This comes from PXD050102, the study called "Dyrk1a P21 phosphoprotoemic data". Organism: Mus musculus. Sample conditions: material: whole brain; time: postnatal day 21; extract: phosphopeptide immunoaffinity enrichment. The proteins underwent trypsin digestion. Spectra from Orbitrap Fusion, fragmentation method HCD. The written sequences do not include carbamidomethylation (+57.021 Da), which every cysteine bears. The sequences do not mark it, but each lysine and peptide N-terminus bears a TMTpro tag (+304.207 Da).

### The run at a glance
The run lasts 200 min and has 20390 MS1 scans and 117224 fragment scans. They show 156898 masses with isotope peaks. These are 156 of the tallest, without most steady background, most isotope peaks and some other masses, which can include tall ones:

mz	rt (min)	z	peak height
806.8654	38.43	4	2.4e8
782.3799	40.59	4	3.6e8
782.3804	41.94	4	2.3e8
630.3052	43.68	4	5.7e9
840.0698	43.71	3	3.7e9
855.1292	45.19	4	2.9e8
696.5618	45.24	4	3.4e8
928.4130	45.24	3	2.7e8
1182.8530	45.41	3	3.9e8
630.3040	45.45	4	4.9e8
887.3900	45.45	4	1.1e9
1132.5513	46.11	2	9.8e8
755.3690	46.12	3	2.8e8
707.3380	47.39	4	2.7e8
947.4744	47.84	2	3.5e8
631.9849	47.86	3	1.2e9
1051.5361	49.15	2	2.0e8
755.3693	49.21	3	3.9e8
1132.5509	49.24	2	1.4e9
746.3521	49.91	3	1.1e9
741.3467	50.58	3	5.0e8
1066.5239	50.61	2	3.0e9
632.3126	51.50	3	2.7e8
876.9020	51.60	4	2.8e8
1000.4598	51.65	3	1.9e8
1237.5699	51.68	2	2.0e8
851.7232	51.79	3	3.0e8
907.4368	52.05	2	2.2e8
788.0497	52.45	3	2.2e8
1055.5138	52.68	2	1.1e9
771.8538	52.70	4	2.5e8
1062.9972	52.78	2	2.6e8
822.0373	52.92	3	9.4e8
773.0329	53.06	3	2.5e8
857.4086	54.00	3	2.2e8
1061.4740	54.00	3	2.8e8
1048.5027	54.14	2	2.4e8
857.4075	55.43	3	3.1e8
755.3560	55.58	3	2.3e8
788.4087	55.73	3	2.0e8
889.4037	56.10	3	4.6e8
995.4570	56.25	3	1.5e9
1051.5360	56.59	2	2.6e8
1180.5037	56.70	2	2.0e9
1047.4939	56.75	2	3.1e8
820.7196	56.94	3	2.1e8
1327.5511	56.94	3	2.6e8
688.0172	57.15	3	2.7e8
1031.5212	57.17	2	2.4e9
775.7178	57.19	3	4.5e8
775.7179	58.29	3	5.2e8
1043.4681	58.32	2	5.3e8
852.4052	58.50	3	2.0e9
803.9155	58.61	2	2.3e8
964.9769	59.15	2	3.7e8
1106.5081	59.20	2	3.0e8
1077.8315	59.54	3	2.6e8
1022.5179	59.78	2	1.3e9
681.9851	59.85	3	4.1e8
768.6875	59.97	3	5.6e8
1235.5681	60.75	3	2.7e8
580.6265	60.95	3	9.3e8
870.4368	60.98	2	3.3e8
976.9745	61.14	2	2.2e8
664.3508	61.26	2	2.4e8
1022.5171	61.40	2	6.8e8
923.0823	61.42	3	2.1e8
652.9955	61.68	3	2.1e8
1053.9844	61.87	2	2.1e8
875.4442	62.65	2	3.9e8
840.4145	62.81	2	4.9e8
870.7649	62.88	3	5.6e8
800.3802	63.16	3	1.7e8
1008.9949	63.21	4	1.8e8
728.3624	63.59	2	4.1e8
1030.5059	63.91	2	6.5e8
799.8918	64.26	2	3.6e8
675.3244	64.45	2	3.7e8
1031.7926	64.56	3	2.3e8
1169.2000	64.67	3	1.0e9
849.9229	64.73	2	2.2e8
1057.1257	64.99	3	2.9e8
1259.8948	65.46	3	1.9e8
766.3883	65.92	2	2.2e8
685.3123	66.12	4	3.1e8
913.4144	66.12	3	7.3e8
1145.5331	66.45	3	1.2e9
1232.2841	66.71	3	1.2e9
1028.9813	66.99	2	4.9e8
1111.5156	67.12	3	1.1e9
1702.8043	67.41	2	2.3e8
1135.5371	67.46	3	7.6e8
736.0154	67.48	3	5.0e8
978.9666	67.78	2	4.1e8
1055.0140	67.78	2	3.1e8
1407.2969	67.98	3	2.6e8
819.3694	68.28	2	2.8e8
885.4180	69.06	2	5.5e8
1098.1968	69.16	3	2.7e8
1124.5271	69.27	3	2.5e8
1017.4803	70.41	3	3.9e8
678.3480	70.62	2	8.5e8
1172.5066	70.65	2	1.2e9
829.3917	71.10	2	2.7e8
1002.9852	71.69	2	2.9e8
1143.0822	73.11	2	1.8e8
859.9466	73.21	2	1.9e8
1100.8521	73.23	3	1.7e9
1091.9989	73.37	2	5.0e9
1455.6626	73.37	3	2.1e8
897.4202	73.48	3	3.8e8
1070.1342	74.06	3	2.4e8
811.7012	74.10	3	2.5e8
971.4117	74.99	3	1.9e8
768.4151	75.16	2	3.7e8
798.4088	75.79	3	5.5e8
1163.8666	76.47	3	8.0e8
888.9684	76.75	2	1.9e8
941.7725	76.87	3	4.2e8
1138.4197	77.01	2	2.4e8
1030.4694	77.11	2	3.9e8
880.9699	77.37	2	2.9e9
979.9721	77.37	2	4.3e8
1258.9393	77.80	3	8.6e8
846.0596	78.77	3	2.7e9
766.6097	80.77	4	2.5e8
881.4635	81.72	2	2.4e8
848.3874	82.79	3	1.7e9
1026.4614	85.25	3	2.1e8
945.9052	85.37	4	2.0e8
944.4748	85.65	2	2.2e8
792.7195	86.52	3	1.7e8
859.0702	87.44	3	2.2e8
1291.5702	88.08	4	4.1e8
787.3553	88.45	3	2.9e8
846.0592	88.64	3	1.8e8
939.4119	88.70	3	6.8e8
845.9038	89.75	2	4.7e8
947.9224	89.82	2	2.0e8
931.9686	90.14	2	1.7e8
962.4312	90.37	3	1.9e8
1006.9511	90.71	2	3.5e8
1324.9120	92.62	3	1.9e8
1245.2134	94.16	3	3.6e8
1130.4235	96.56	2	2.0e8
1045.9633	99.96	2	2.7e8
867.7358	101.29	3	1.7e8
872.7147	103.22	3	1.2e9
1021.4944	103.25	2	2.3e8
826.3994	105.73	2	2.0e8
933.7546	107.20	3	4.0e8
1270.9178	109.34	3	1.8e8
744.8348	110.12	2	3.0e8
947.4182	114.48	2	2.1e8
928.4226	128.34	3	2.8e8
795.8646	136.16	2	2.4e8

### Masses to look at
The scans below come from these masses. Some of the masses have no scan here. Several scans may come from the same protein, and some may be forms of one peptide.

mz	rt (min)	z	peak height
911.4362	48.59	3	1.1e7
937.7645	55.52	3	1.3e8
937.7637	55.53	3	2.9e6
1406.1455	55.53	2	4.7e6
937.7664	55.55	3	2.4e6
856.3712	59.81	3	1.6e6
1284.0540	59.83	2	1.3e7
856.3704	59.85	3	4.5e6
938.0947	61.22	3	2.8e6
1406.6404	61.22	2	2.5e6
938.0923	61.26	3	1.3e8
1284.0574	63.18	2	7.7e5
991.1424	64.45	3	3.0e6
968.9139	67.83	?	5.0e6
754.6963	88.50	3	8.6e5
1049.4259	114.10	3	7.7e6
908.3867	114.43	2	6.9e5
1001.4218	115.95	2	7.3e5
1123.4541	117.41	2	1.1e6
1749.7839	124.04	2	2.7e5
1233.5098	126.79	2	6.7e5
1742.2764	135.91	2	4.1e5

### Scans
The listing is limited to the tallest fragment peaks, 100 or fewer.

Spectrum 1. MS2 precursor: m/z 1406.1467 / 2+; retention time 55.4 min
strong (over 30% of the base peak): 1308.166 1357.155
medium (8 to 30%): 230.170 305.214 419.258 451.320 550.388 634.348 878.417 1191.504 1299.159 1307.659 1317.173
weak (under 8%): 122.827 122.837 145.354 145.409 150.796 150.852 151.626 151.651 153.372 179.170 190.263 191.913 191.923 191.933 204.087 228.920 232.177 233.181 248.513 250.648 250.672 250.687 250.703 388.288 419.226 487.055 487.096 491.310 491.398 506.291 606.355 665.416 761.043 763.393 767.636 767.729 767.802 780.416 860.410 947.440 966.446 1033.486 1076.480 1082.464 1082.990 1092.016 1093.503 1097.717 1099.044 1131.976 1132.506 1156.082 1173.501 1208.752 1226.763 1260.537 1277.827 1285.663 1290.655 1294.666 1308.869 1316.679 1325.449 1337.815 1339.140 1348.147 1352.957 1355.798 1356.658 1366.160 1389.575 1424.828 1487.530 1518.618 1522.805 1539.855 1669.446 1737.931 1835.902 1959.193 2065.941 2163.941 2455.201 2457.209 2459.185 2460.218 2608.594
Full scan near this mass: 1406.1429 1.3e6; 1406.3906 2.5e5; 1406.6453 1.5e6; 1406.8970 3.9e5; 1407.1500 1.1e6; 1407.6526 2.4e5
Ion assignments:
- 305.214: cleaved tag
- 419.258: b1
- 451.320: y1
- 506.291: b2
- 550.388: y2
- 606.355: a3
- 634.348: b3
- 665.416: y3
- 763.393: b4
- 860.410: b5-H2O
- 878.417: b5
- 947.440: b6-H3PO4
- 1076.480: b7-H3PO4
- 1082.464: b13-H3PO4^2
- 1097.717: y4
- 1191.504: b8-H3PO4
- 1208.752: y5-H2O
- 1226.763: y5
- 1355.798: y6
- 1357.155: p-H3PO4^2
- 1424.828: y7-H3PO4
- 1522.805: y7
- 1539.855: y8-H3PO4
- 1835.902: y10-H3PO4
Likeliest peptide: NSQEDS(ph)EDS(ph)EEKDVK
How sure: 0.99
Protein: Nuclear ubiquitous casein and cyclin-dependent kinase substrate 1 (Nucks1, Q80XU3)

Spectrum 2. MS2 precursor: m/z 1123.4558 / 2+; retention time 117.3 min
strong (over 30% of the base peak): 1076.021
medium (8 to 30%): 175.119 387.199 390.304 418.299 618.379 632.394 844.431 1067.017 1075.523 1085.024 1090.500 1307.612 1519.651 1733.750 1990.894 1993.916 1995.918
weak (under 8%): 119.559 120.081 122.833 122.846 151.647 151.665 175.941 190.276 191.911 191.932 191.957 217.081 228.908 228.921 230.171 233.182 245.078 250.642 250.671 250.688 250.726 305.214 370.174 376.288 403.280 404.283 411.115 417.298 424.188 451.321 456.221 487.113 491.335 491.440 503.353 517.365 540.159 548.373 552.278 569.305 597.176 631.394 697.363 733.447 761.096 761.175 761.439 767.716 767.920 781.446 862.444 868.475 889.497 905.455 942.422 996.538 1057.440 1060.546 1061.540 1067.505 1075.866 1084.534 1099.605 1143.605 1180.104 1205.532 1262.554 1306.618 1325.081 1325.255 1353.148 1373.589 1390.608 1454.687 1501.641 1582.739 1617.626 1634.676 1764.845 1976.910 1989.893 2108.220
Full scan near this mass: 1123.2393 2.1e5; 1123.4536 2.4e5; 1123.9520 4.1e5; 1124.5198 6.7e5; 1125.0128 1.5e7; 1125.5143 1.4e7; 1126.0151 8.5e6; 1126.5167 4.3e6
Ion assignments:
- 120.081: F immonium
- 245.078: y2-H2O
- 305.214: cleaved tag
- 376.288: a1
- 404.283: b1
- 503.353: b2
- 618.379: b3
- 781.446: b4
- 868.475: b5
- 996.538: b6
- 1143.605: b7
Likeliest peptide: VVDYSQFQES(ph)DDADED
How sure: 0.75
Protein: Nuclear ubiquitous casein and cyclin-dependent kinase substrate 1 (Nucks1, Q80XU3), if the peptide is right

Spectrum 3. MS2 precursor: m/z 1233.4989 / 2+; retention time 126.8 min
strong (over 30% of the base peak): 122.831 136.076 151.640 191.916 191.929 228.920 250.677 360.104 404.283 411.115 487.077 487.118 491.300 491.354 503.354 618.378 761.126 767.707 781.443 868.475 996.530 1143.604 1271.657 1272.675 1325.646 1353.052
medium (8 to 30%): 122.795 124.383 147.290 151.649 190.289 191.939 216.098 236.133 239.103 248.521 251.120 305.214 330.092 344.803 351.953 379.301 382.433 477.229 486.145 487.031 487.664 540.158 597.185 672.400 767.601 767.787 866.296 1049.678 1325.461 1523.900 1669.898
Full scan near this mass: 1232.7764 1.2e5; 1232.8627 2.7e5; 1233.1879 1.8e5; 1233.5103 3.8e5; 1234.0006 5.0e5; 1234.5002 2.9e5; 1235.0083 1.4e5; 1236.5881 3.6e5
Ion assignments:
- 136.076: Y immonium
- 239.103: y2
- 305.214: cleaved tag
- 360.104: int. DED
- 404.283: b1
- 503.354: b2
- 618.378: b3
- 781.443: b4
- 868.475: b5
- 996.530: b6
- 1143.604: b7
- 1271.657: b8
Likeliest peptide: VVDYSQFQES(ph)DDADEDYG
How sure: 0.98
Protein: Nuclear ubiquitous casein and cyclin-dependent kinase substrate 1 (Nucks1, Q80XU3)

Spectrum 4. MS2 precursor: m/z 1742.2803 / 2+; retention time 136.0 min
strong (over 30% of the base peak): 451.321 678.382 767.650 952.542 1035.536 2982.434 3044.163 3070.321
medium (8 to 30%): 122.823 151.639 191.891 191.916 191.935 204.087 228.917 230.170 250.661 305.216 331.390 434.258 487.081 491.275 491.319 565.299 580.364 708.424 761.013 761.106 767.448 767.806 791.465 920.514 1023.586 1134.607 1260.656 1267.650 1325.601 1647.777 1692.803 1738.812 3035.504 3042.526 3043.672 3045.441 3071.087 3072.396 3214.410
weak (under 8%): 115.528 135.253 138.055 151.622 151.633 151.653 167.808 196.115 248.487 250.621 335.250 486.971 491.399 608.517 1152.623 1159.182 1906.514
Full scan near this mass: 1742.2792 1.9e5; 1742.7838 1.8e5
Ion assignments:
- 305.216: cleaved tag
- 434.258: b1
- 451.321: y1
- 565.299: b2
- 580.364: y2
- 678.382: b3
- 708.424: y3
- 791.465: b4
- 920.514: b5
- 952.542: y5
- 1023.586: y6
- 1035.536: b6
- 1134.607: b7
- 1152.623: y7
- 1260.656: b9-H3PO4
- 1267.650: y8
- 1647.777: b12-H3PO4
- 1692.803: p-H3PO4^2
Likeliest peptide: EMLLEDVGS(ph)EEEPEEDDEAPFQEK via the M+1 peak
How sure: 0.99
Protein: Nuclear ubiquitous casein and cyclin-dependent kinase substrate 1 (Nucks1, Q80XU3)

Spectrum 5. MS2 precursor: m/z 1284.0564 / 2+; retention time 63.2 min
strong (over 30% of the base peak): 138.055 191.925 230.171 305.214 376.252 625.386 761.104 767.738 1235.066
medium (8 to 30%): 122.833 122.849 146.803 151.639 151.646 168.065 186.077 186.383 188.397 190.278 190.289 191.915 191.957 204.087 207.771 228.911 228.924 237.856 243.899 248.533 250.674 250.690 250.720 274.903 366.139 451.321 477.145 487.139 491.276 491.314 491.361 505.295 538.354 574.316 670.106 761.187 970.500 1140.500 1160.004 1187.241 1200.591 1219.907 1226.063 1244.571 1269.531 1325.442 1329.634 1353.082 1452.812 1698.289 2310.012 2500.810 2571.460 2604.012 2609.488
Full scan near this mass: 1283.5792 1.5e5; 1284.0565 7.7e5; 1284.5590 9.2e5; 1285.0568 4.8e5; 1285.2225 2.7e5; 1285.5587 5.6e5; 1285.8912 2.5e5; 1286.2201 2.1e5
Ion assignments:
- 305.214: cleaved tag
- 376.252: b1
- 451.321: y1
- 505.295: b2
- 538.354: y2
- 574.316: b3-H3PO4
- 625.386: y3
- 970.500: y6
- 1140.500: b8-H3PO4
- 1200.591: y8
- 1235.066: p-H3PO4^2
- 1269.531: b9-H3PO4
- 1329.634: y9
Likeliest peptide: AES(ph)CGSFDETESEESSK
How sure: 0.90
Not ruled out: AESCGS(ph)FDETESEESSK, 0.10
Protein: Sorting nexin-24 (Snx24, Q9CRB0)

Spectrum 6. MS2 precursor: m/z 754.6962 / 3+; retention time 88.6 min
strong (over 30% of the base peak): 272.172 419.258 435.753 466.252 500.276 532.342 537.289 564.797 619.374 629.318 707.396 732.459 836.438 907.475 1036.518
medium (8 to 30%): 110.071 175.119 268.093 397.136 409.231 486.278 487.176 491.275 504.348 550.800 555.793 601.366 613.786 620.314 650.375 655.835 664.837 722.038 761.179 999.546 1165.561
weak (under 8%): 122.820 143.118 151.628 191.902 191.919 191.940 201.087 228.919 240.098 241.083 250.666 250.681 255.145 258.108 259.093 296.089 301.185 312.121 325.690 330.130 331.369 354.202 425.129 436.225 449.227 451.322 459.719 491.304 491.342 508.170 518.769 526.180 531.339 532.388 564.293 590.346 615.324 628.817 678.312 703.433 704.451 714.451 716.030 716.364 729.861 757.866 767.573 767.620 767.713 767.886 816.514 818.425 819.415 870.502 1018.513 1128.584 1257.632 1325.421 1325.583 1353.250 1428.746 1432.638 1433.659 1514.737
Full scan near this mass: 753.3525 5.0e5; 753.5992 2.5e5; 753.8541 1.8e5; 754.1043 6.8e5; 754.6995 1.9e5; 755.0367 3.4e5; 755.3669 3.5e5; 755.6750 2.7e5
Ion assignments:
- 110.071: H immonium
- 175.119: y1
- 255.145: y2-NH3
- 272.172: y2
- 601.366: b4-H2O
- 613.786: y11^2
- 619.374: b4
- 678.312: y6
- 714.451: b5-H2O
- 722.038: p-H3PO4^3
- 732.459: b5
- 1018.513: b7-H2O
- 1036.518: b7
Likeliest peptide: SGLGLHS(ph)SFSRAMMGSPR
How sure: 0.80
Not ruled out: S(ph)GLGLHSSFSRAMMGSPR, 0.10
Protein: Zinc finger and BTB domain-containing protein 5 (Zbtb5, Q7TQG0)

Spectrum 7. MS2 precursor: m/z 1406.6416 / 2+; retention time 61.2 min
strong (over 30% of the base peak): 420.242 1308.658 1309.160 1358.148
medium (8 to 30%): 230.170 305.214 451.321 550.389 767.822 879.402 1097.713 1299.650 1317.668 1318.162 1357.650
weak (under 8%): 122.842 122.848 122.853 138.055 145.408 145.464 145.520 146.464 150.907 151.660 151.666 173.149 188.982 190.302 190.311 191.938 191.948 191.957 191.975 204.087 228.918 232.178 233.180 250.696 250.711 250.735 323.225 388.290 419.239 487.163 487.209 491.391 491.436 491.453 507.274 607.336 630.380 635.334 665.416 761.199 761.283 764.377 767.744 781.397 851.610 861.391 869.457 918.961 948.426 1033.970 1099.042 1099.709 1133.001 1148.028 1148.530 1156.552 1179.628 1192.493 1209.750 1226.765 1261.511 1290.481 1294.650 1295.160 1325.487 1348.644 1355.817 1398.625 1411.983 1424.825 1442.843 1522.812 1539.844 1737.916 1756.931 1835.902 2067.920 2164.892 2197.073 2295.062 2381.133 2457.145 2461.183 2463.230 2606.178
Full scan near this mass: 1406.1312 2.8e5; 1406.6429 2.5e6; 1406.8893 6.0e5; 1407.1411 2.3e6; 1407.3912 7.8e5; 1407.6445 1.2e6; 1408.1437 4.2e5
Compared with scan 1, this peptide measures about 0.99 Da heavier. The peaks in common include scan 1's y1, y2, y3, y4, y5, y6 and y7. Shifted by that mass: that scan's b1 to 420.242.
Ion assignments:
- 305.214: cleaved tag
- 420.242: b1
- 451.321: y1
- 550.389: y2
- 665.416: y3
- 861.391: b5-H3PO4
- 948.426: b6-H3PO4
- 1097.713: y4
- 1148.028: y14-H3PO4^2
- 1148.530: y14-H3PO4^2 isotope
- 1192.493: b8-H3PO4
- 1209.750: y5-NH3
- 1226.765: y5
- 1290.481: b8
- 1355.817: y6
- 1357.650: p-H3PO4^2
- 1358.148: p-H3PO4^2 isotope
- 1424.825: y7-H3PO4
- 1522.812: y7
- 1539.844: y8-H3PO4
- 1835.902: y10-H2O
- 2164.892: b13-H3PO4
- 2295.062: y14-H3PO4
Likeliest peptide: N(deam)S(ph)QEDSEDS(ph)EEKDVK
How sure: 0.90
Protein: Nuclear ubiquitous casein and cyclin-dependent kinase substrate 1 (Nucks1, Q80XU3)

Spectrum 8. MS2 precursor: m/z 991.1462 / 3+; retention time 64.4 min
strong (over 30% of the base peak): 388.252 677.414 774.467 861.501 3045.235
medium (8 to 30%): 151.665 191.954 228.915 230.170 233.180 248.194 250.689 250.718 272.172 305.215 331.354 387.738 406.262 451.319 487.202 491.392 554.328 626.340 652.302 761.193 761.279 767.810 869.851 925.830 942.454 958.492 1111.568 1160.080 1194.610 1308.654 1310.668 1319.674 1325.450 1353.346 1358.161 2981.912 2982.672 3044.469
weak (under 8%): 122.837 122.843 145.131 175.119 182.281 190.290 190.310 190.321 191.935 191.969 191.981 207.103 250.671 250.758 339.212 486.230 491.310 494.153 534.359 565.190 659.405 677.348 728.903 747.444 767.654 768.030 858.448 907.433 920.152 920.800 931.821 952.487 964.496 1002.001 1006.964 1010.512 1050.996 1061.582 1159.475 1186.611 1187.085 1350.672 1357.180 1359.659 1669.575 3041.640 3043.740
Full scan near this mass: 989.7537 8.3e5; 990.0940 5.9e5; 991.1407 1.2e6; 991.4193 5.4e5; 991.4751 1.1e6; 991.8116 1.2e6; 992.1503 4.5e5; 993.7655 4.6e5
Ion assignments:
- 305.215: cleaved tag
- 339.212: y3^2
- 387.738: y4^2
- 451.319: y1
- 486.230: b1
- 652.302: b3-H3PO4
- 659.405: y3-H2O
- 677.414: y3
- 774.467: y4
- 861.501: y5
- 942.454: b11-H3PO4^2
- 958.492: p-H3PO4^3
- 1006.964: b12-H3PO4^2
- 1061.582: y7
- 1111.568: y14^2
- 1194.610: y16-H3PO4^2
- 1319.674: y9
Likeliest peptide: T(ph)PS(ph)PKEEDEEAESPPEK
How sure: 0.99
Protein: Nuclear ubiquitous casein and cyclin-dependent kinase substrate 1 (Nucks1, Q80XU3)

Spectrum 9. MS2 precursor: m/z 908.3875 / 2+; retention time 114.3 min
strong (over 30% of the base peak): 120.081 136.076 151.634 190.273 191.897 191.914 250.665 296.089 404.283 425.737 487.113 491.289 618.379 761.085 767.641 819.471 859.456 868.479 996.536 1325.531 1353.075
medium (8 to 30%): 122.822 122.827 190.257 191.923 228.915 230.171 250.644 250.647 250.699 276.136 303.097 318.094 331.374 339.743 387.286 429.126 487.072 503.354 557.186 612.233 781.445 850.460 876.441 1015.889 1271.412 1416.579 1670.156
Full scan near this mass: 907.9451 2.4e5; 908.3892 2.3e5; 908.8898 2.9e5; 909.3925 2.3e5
Relative to scan 3, this peptide measures about 650.22 Da lighter. Shared peaks include scan 3's b1, b2, b3, b4, b5 and b6.
Ion assignments:
- 120.081: F immonium
- 136.076: Y immonium
- 318.094: y3-H3PO4
- 404.283: b1
- 503.354: b2
- 618.379: b3
- 781.445: b4
- 850.460: b5-H2O
- 868.479: b5
- 996.536: b6
Likeliest peptide: VVDYSQFQES(ph)DD
How sure: 0.99
Protein: Nuclear ubiquitous casein and cyclin-dependent kinase substrate 1 (Nucks1, Q80XU3)

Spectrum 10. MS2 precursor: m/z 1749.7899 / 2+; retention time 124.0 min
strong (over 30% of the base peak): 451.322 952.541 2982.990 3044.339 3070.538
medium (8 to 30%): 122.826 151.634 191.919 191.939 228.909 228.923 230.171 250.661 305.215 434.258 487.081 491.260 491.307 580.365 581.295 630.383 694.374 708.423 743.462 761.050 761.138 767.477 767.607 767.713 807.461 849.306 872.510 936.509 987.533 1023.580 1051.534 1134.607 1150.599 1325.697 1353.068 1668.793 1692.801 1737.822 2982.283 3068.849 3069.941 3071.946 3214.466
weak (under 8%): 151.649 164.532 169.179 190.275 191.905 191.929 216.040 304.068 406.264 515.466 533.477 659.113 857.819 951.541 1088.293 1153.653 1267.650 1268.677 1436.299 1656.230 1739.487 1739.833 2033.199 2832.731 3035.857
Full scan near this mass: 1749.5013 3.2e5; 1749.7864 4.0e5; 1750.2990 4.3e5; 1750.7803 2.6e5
Ion assignments:
- 305.215: cleaved tag
- 406.264: a1
- 434.258: b1
- 451.322: y1
- 580.365: y2
- 581.295: b2
- 630.383: b3-CH4SO
- 694.374: b3
- 708.423: y3
- 743.462: b4-CH4SO
- 807.461: b4
- 872.510: b5-CH4SO
- 936.509: b5
- 952.541: y5
- 987.533: b6-CH4SO
- 1023.580: y6
- 1051.534: b6
- 1134.607: y7-H2O
- 1150.599: b7
- 1267.650: y8
- 1737.822: y12
Likeliest peptide: EM(ox)LLEDVGS(ph)EEEPEEDDEAPFQEK
How sure: 0.99
Protein: Nuclear ubiquitous casein and cyclin-dependent kinase substrate 1 (Nucks1, Q80XU3)

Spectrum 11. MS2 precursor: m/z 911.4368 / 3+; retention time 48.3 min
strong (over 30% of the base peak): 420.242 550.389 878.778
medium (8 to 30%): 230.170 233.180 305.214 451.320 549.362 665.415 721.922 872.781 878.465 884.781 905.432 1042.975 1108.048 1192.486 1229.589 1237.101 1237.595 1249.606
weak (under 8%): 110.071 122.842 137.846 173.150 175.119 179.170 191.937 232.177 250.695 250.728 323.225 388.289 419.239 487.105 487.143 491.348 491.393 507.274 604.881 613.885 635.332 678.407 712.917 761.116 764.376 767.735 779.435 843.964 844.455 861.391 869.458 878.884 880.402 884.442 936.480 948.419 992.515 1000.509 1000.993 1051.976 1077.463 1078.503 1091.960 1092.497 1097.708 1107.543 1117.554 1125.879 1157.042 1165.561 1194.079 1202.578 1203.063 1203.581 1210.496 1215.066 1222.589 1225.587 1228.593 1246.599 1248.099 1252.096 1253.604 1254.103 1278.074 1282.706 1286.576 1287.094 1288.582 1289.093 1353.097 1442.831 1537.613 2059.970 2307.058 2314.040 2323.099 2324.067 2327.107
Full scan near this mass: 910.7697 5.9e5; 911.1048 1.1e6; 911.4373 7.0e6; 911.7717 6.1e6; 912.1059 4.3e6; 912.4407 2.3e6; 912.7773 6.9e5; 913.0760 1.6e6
Against scan 7, this peptide measures about 79.98 Da lighter. Shared peaks include that scan's b1, y1, y2 and y3. Moved by the same mass: scan 7's y7 to 1442.831.
Ion assignments:
- 305.214: cleaved tag
- 420.242: b1
- 451.320: y1
- 549.362: y4^2
- 550.389: y2
- 604.881: y5-H2O^2
- 613.885: y5^2
- 665.415: y3
- 678.407: y6^2
- 712.917: y7-H2O^2
- 721.922: y7^2
- 779.435: y8^2
- 843.964: y9^2
- 861.391: b5-H3PO4
- 878.465: y10-H2O^2
- 878.778: p-H3PO4^3
- 905.432: p-H2O^3
- 936.480: y11-NH3^2
- 948.419: b6-H3PO4
- 1000.509: y12-H2O^2
- 1000.993: y12-NH3^2
- 1042.975: b13-H3PO4^2
- 1077.463: b7-H3PO4
- 1091.960: b13^2
- 1108.048: y14-H3PO4^2
- 1157.042: y14^2
- 1192.486: b8-H3PO4
- 1442.831: y7
- 1537.613: b11-H3PO4
Likeliest peptide: N(deam)S(ph)QEDSEDSEEKDVK
How sure: 0.90
Protein: Nuclear ubiquitous casein and cyclin-dependent kinase substrate 1 (Nucks1, Q80XU3)

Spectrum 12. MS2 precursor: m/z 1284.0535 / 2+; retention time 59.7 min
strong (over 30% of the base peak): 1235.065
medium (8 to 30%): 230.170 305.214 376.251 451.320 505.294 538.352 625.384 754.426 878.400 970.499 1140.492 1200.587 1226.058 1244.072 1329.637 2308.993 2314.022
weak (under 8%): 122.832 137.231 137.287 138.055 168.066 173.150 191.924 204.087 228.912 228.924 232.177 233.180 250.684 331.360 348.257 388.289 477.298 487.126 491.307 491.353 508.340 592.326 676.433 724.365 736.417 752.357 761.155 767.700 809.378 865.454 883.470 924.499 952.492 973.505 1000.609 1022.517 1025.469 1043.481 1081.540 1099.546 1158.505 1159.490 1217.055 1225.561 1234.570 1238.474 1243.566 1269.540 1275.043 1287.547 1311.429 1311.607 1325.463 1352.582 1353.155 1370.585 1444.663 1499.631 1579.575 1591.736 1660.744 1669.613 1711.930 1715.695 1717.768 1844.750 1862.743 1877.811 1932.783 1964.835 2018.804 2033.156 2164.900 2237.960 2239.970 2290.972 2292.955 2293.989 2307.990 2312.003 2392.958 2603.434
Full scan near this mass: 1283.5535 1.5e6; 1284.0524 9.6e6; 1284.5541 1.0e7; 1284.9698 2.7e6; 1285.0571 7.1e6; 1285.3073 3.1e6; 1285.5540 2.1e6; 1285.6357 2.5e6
Same precursor as scan 5, but 3 min earlier. A modification may sit on another residue here, which would move the fragments between the two sites. Shared peaks include scan 5's b1, b2, y1, y2, y3, y6, y8 and y9.
Ion assignments:
- 305.214: cleaved tag
- 348.257: a1
- 376.251: b1
- 451.320: y1
- 477.298: a2
- 487.126: int. GS(ph)FD
- 505.294: b2
- 538.352: y2
- 592.326: b3
- 625.384: y3
- 724.365: a4
- 736.417: y4-H2O
- 752.357: b4
- 754.426: y4
- 809.378: b5
- 865.454: y5-H2O
- 878.400: b6-H3PO4
- 883.470: y5
- 952.492: y6-H2O
- 970.499: y6
- 1025.469: b7-H3PO4
- 1081.540: y7-H2O
- 1099.546: y7
- 1140.492: b8-H3PO4
- 1200.587: y8
- 1235.065: p-H3PO4^2
- 1238.474: b8
- 1269.540: b9-H3PO4
- 1275.043: p-H2O^2
- 1329.637: y9
- 1370.585: b10-H3PO4
- 1444.663: y10
- 1499.631: b11-H3PO4
- 1591.736: y11
- 1660.744: y12-H3PO4
- 1715.695: b13-H3PO4
- 1717.768: y13-H3PO4
- 1844.750: b14-H3PO4
- 1877.811: y14-H3PO4
- 1964.835: y15-H3PO4
- 2018.804: b16-H3PO4
Likeliest peptide: AESCGS(ph)FDETESEESSK
How sure: 0.99
Protein: Sorting nexin-24 (Snx24, Q9CRB0)

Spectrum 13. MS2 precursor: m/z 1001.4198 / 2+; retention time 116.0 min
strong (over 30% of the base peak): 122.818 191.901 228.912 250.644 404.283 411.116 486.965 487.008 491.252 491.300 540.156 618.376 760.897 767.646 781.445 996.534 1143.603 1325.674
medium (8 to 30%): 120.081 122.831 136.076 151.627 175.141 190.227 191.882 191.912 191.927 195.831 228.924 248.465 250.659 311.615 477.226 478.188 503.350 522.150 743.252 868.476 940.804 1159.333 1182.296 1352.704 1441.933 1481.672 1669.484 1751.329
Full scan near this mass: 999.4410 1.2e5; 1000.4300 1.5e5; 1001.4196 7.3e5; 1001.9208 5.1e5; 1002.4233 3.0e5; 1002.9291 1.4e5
Against scan 9, this peptide measures about 186.06 Da heavier. Recurring here: scan 9's b1, b2, b3, b4, b5 and b6.
Ion assignments:
- 120.081: F immonium
- 136.076: Y immonium
- 404.283: b1
- 503.350: b2
- 618.376: b3
- 781.445: b4
- 868.476: b5
- 996.534: b6
- 1143.603: b7
Likeliest peptide: VVDYSQFQES(ph)DDAD
How sure: 0.99
Protein: Nuclear ubiquitous casein and cyclin-dependent kinase substrate 1 (Nucks1, Q80XU3)

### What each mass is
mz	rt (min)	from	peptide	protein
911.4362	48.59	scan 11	N(deam)S(ph)QEDSEDSEEKDVK	Nucks1
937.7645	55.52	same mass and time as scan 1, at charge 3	NSQEDS(ph)EDS(ph)EEKDVK	Nucks1
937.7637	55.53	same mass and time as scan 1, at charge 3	NSQEDS(ph)EDS(ph)EEKDVK	Nucks1
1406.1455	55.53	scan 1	NSQEDS(ph)EDS(ph)EEKDVK	Nucks1
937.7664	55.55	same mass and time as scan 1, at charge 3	NSQEDS(ph)EDS(ph)EEKDVK	Nucks1
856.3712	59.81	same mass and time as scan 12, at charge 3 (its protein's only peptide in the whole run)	AESCGS(ph)FDETESEESSK	Snx24 (rests on one peptide)
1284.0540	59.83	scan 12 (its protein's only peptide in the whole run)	AESCGS(ph)FDETESEESSK	Snx24 (rests on one peptide)
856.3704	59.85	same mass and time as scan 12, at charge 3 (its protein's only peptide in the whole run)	AESCGS(ph)FDETESEESSK	Snx24 (rests on one peptide)
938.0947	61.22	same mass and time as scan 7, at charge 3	N(deam)S(ph)QEDSEDS(ph)EEKDVK	Nucks1
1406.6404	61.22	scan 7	N(deam)S(ph)QEDSEDS(ph)EEKDVK	Nucks1
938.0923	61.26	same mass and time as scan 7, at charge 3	N(deam)S(ph)QEDSEDS(ph)EEKDVK	Nucks1
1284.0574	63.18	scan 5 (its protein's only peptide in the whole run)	AES(ph)CGSFDETESEESSK (site uncertain)	Snx24 (rests on one peptide)
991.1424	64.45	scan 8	T(ph)PS(ph)PKEEDEEAESPPEK	Nucks1
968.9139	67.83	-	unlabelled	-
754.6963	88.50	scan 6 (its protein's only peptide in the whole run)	SGLGLHS(ph)SFSRAMMGSPR (site uncertain)	Zbtb5 (rests on one peptide)
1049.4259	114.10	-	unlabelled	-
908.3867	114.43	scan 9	VVDYSQFQES(ph)DD	Nucks1
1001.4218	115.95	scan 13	VVDYSQFQES(ph)DDAD	Nucks1
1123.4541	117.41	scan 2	VVDYSQFQES(ph)DDADED (uncertain)	Nucks1, if the peptide is right
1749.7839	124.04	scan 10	EM(ox)LLEDVGS(ph)EEEPEEDDEAPFQEK	Nucks1
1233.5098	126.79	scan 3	VVDYSQFQES(ph)DDADEDYG	Nucks1
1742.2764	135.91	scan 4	EMLLEDVGS(ph)EEEPEEDDEAPFQEK via the M+1 peak	Nucks1

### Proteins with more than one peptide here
- Scans 1, 3, 4, 7, 8, 9, 10, 11 and 13: 6 peptides of Nuclear ubiquitous casein and cyclin-dependent kinase substrate 1 (Nucks1, Q80XU3). These scans cover residues 10-27, 53-67, 105-128 and 202-218 of its 234 residues. Scan 2 may belong here too.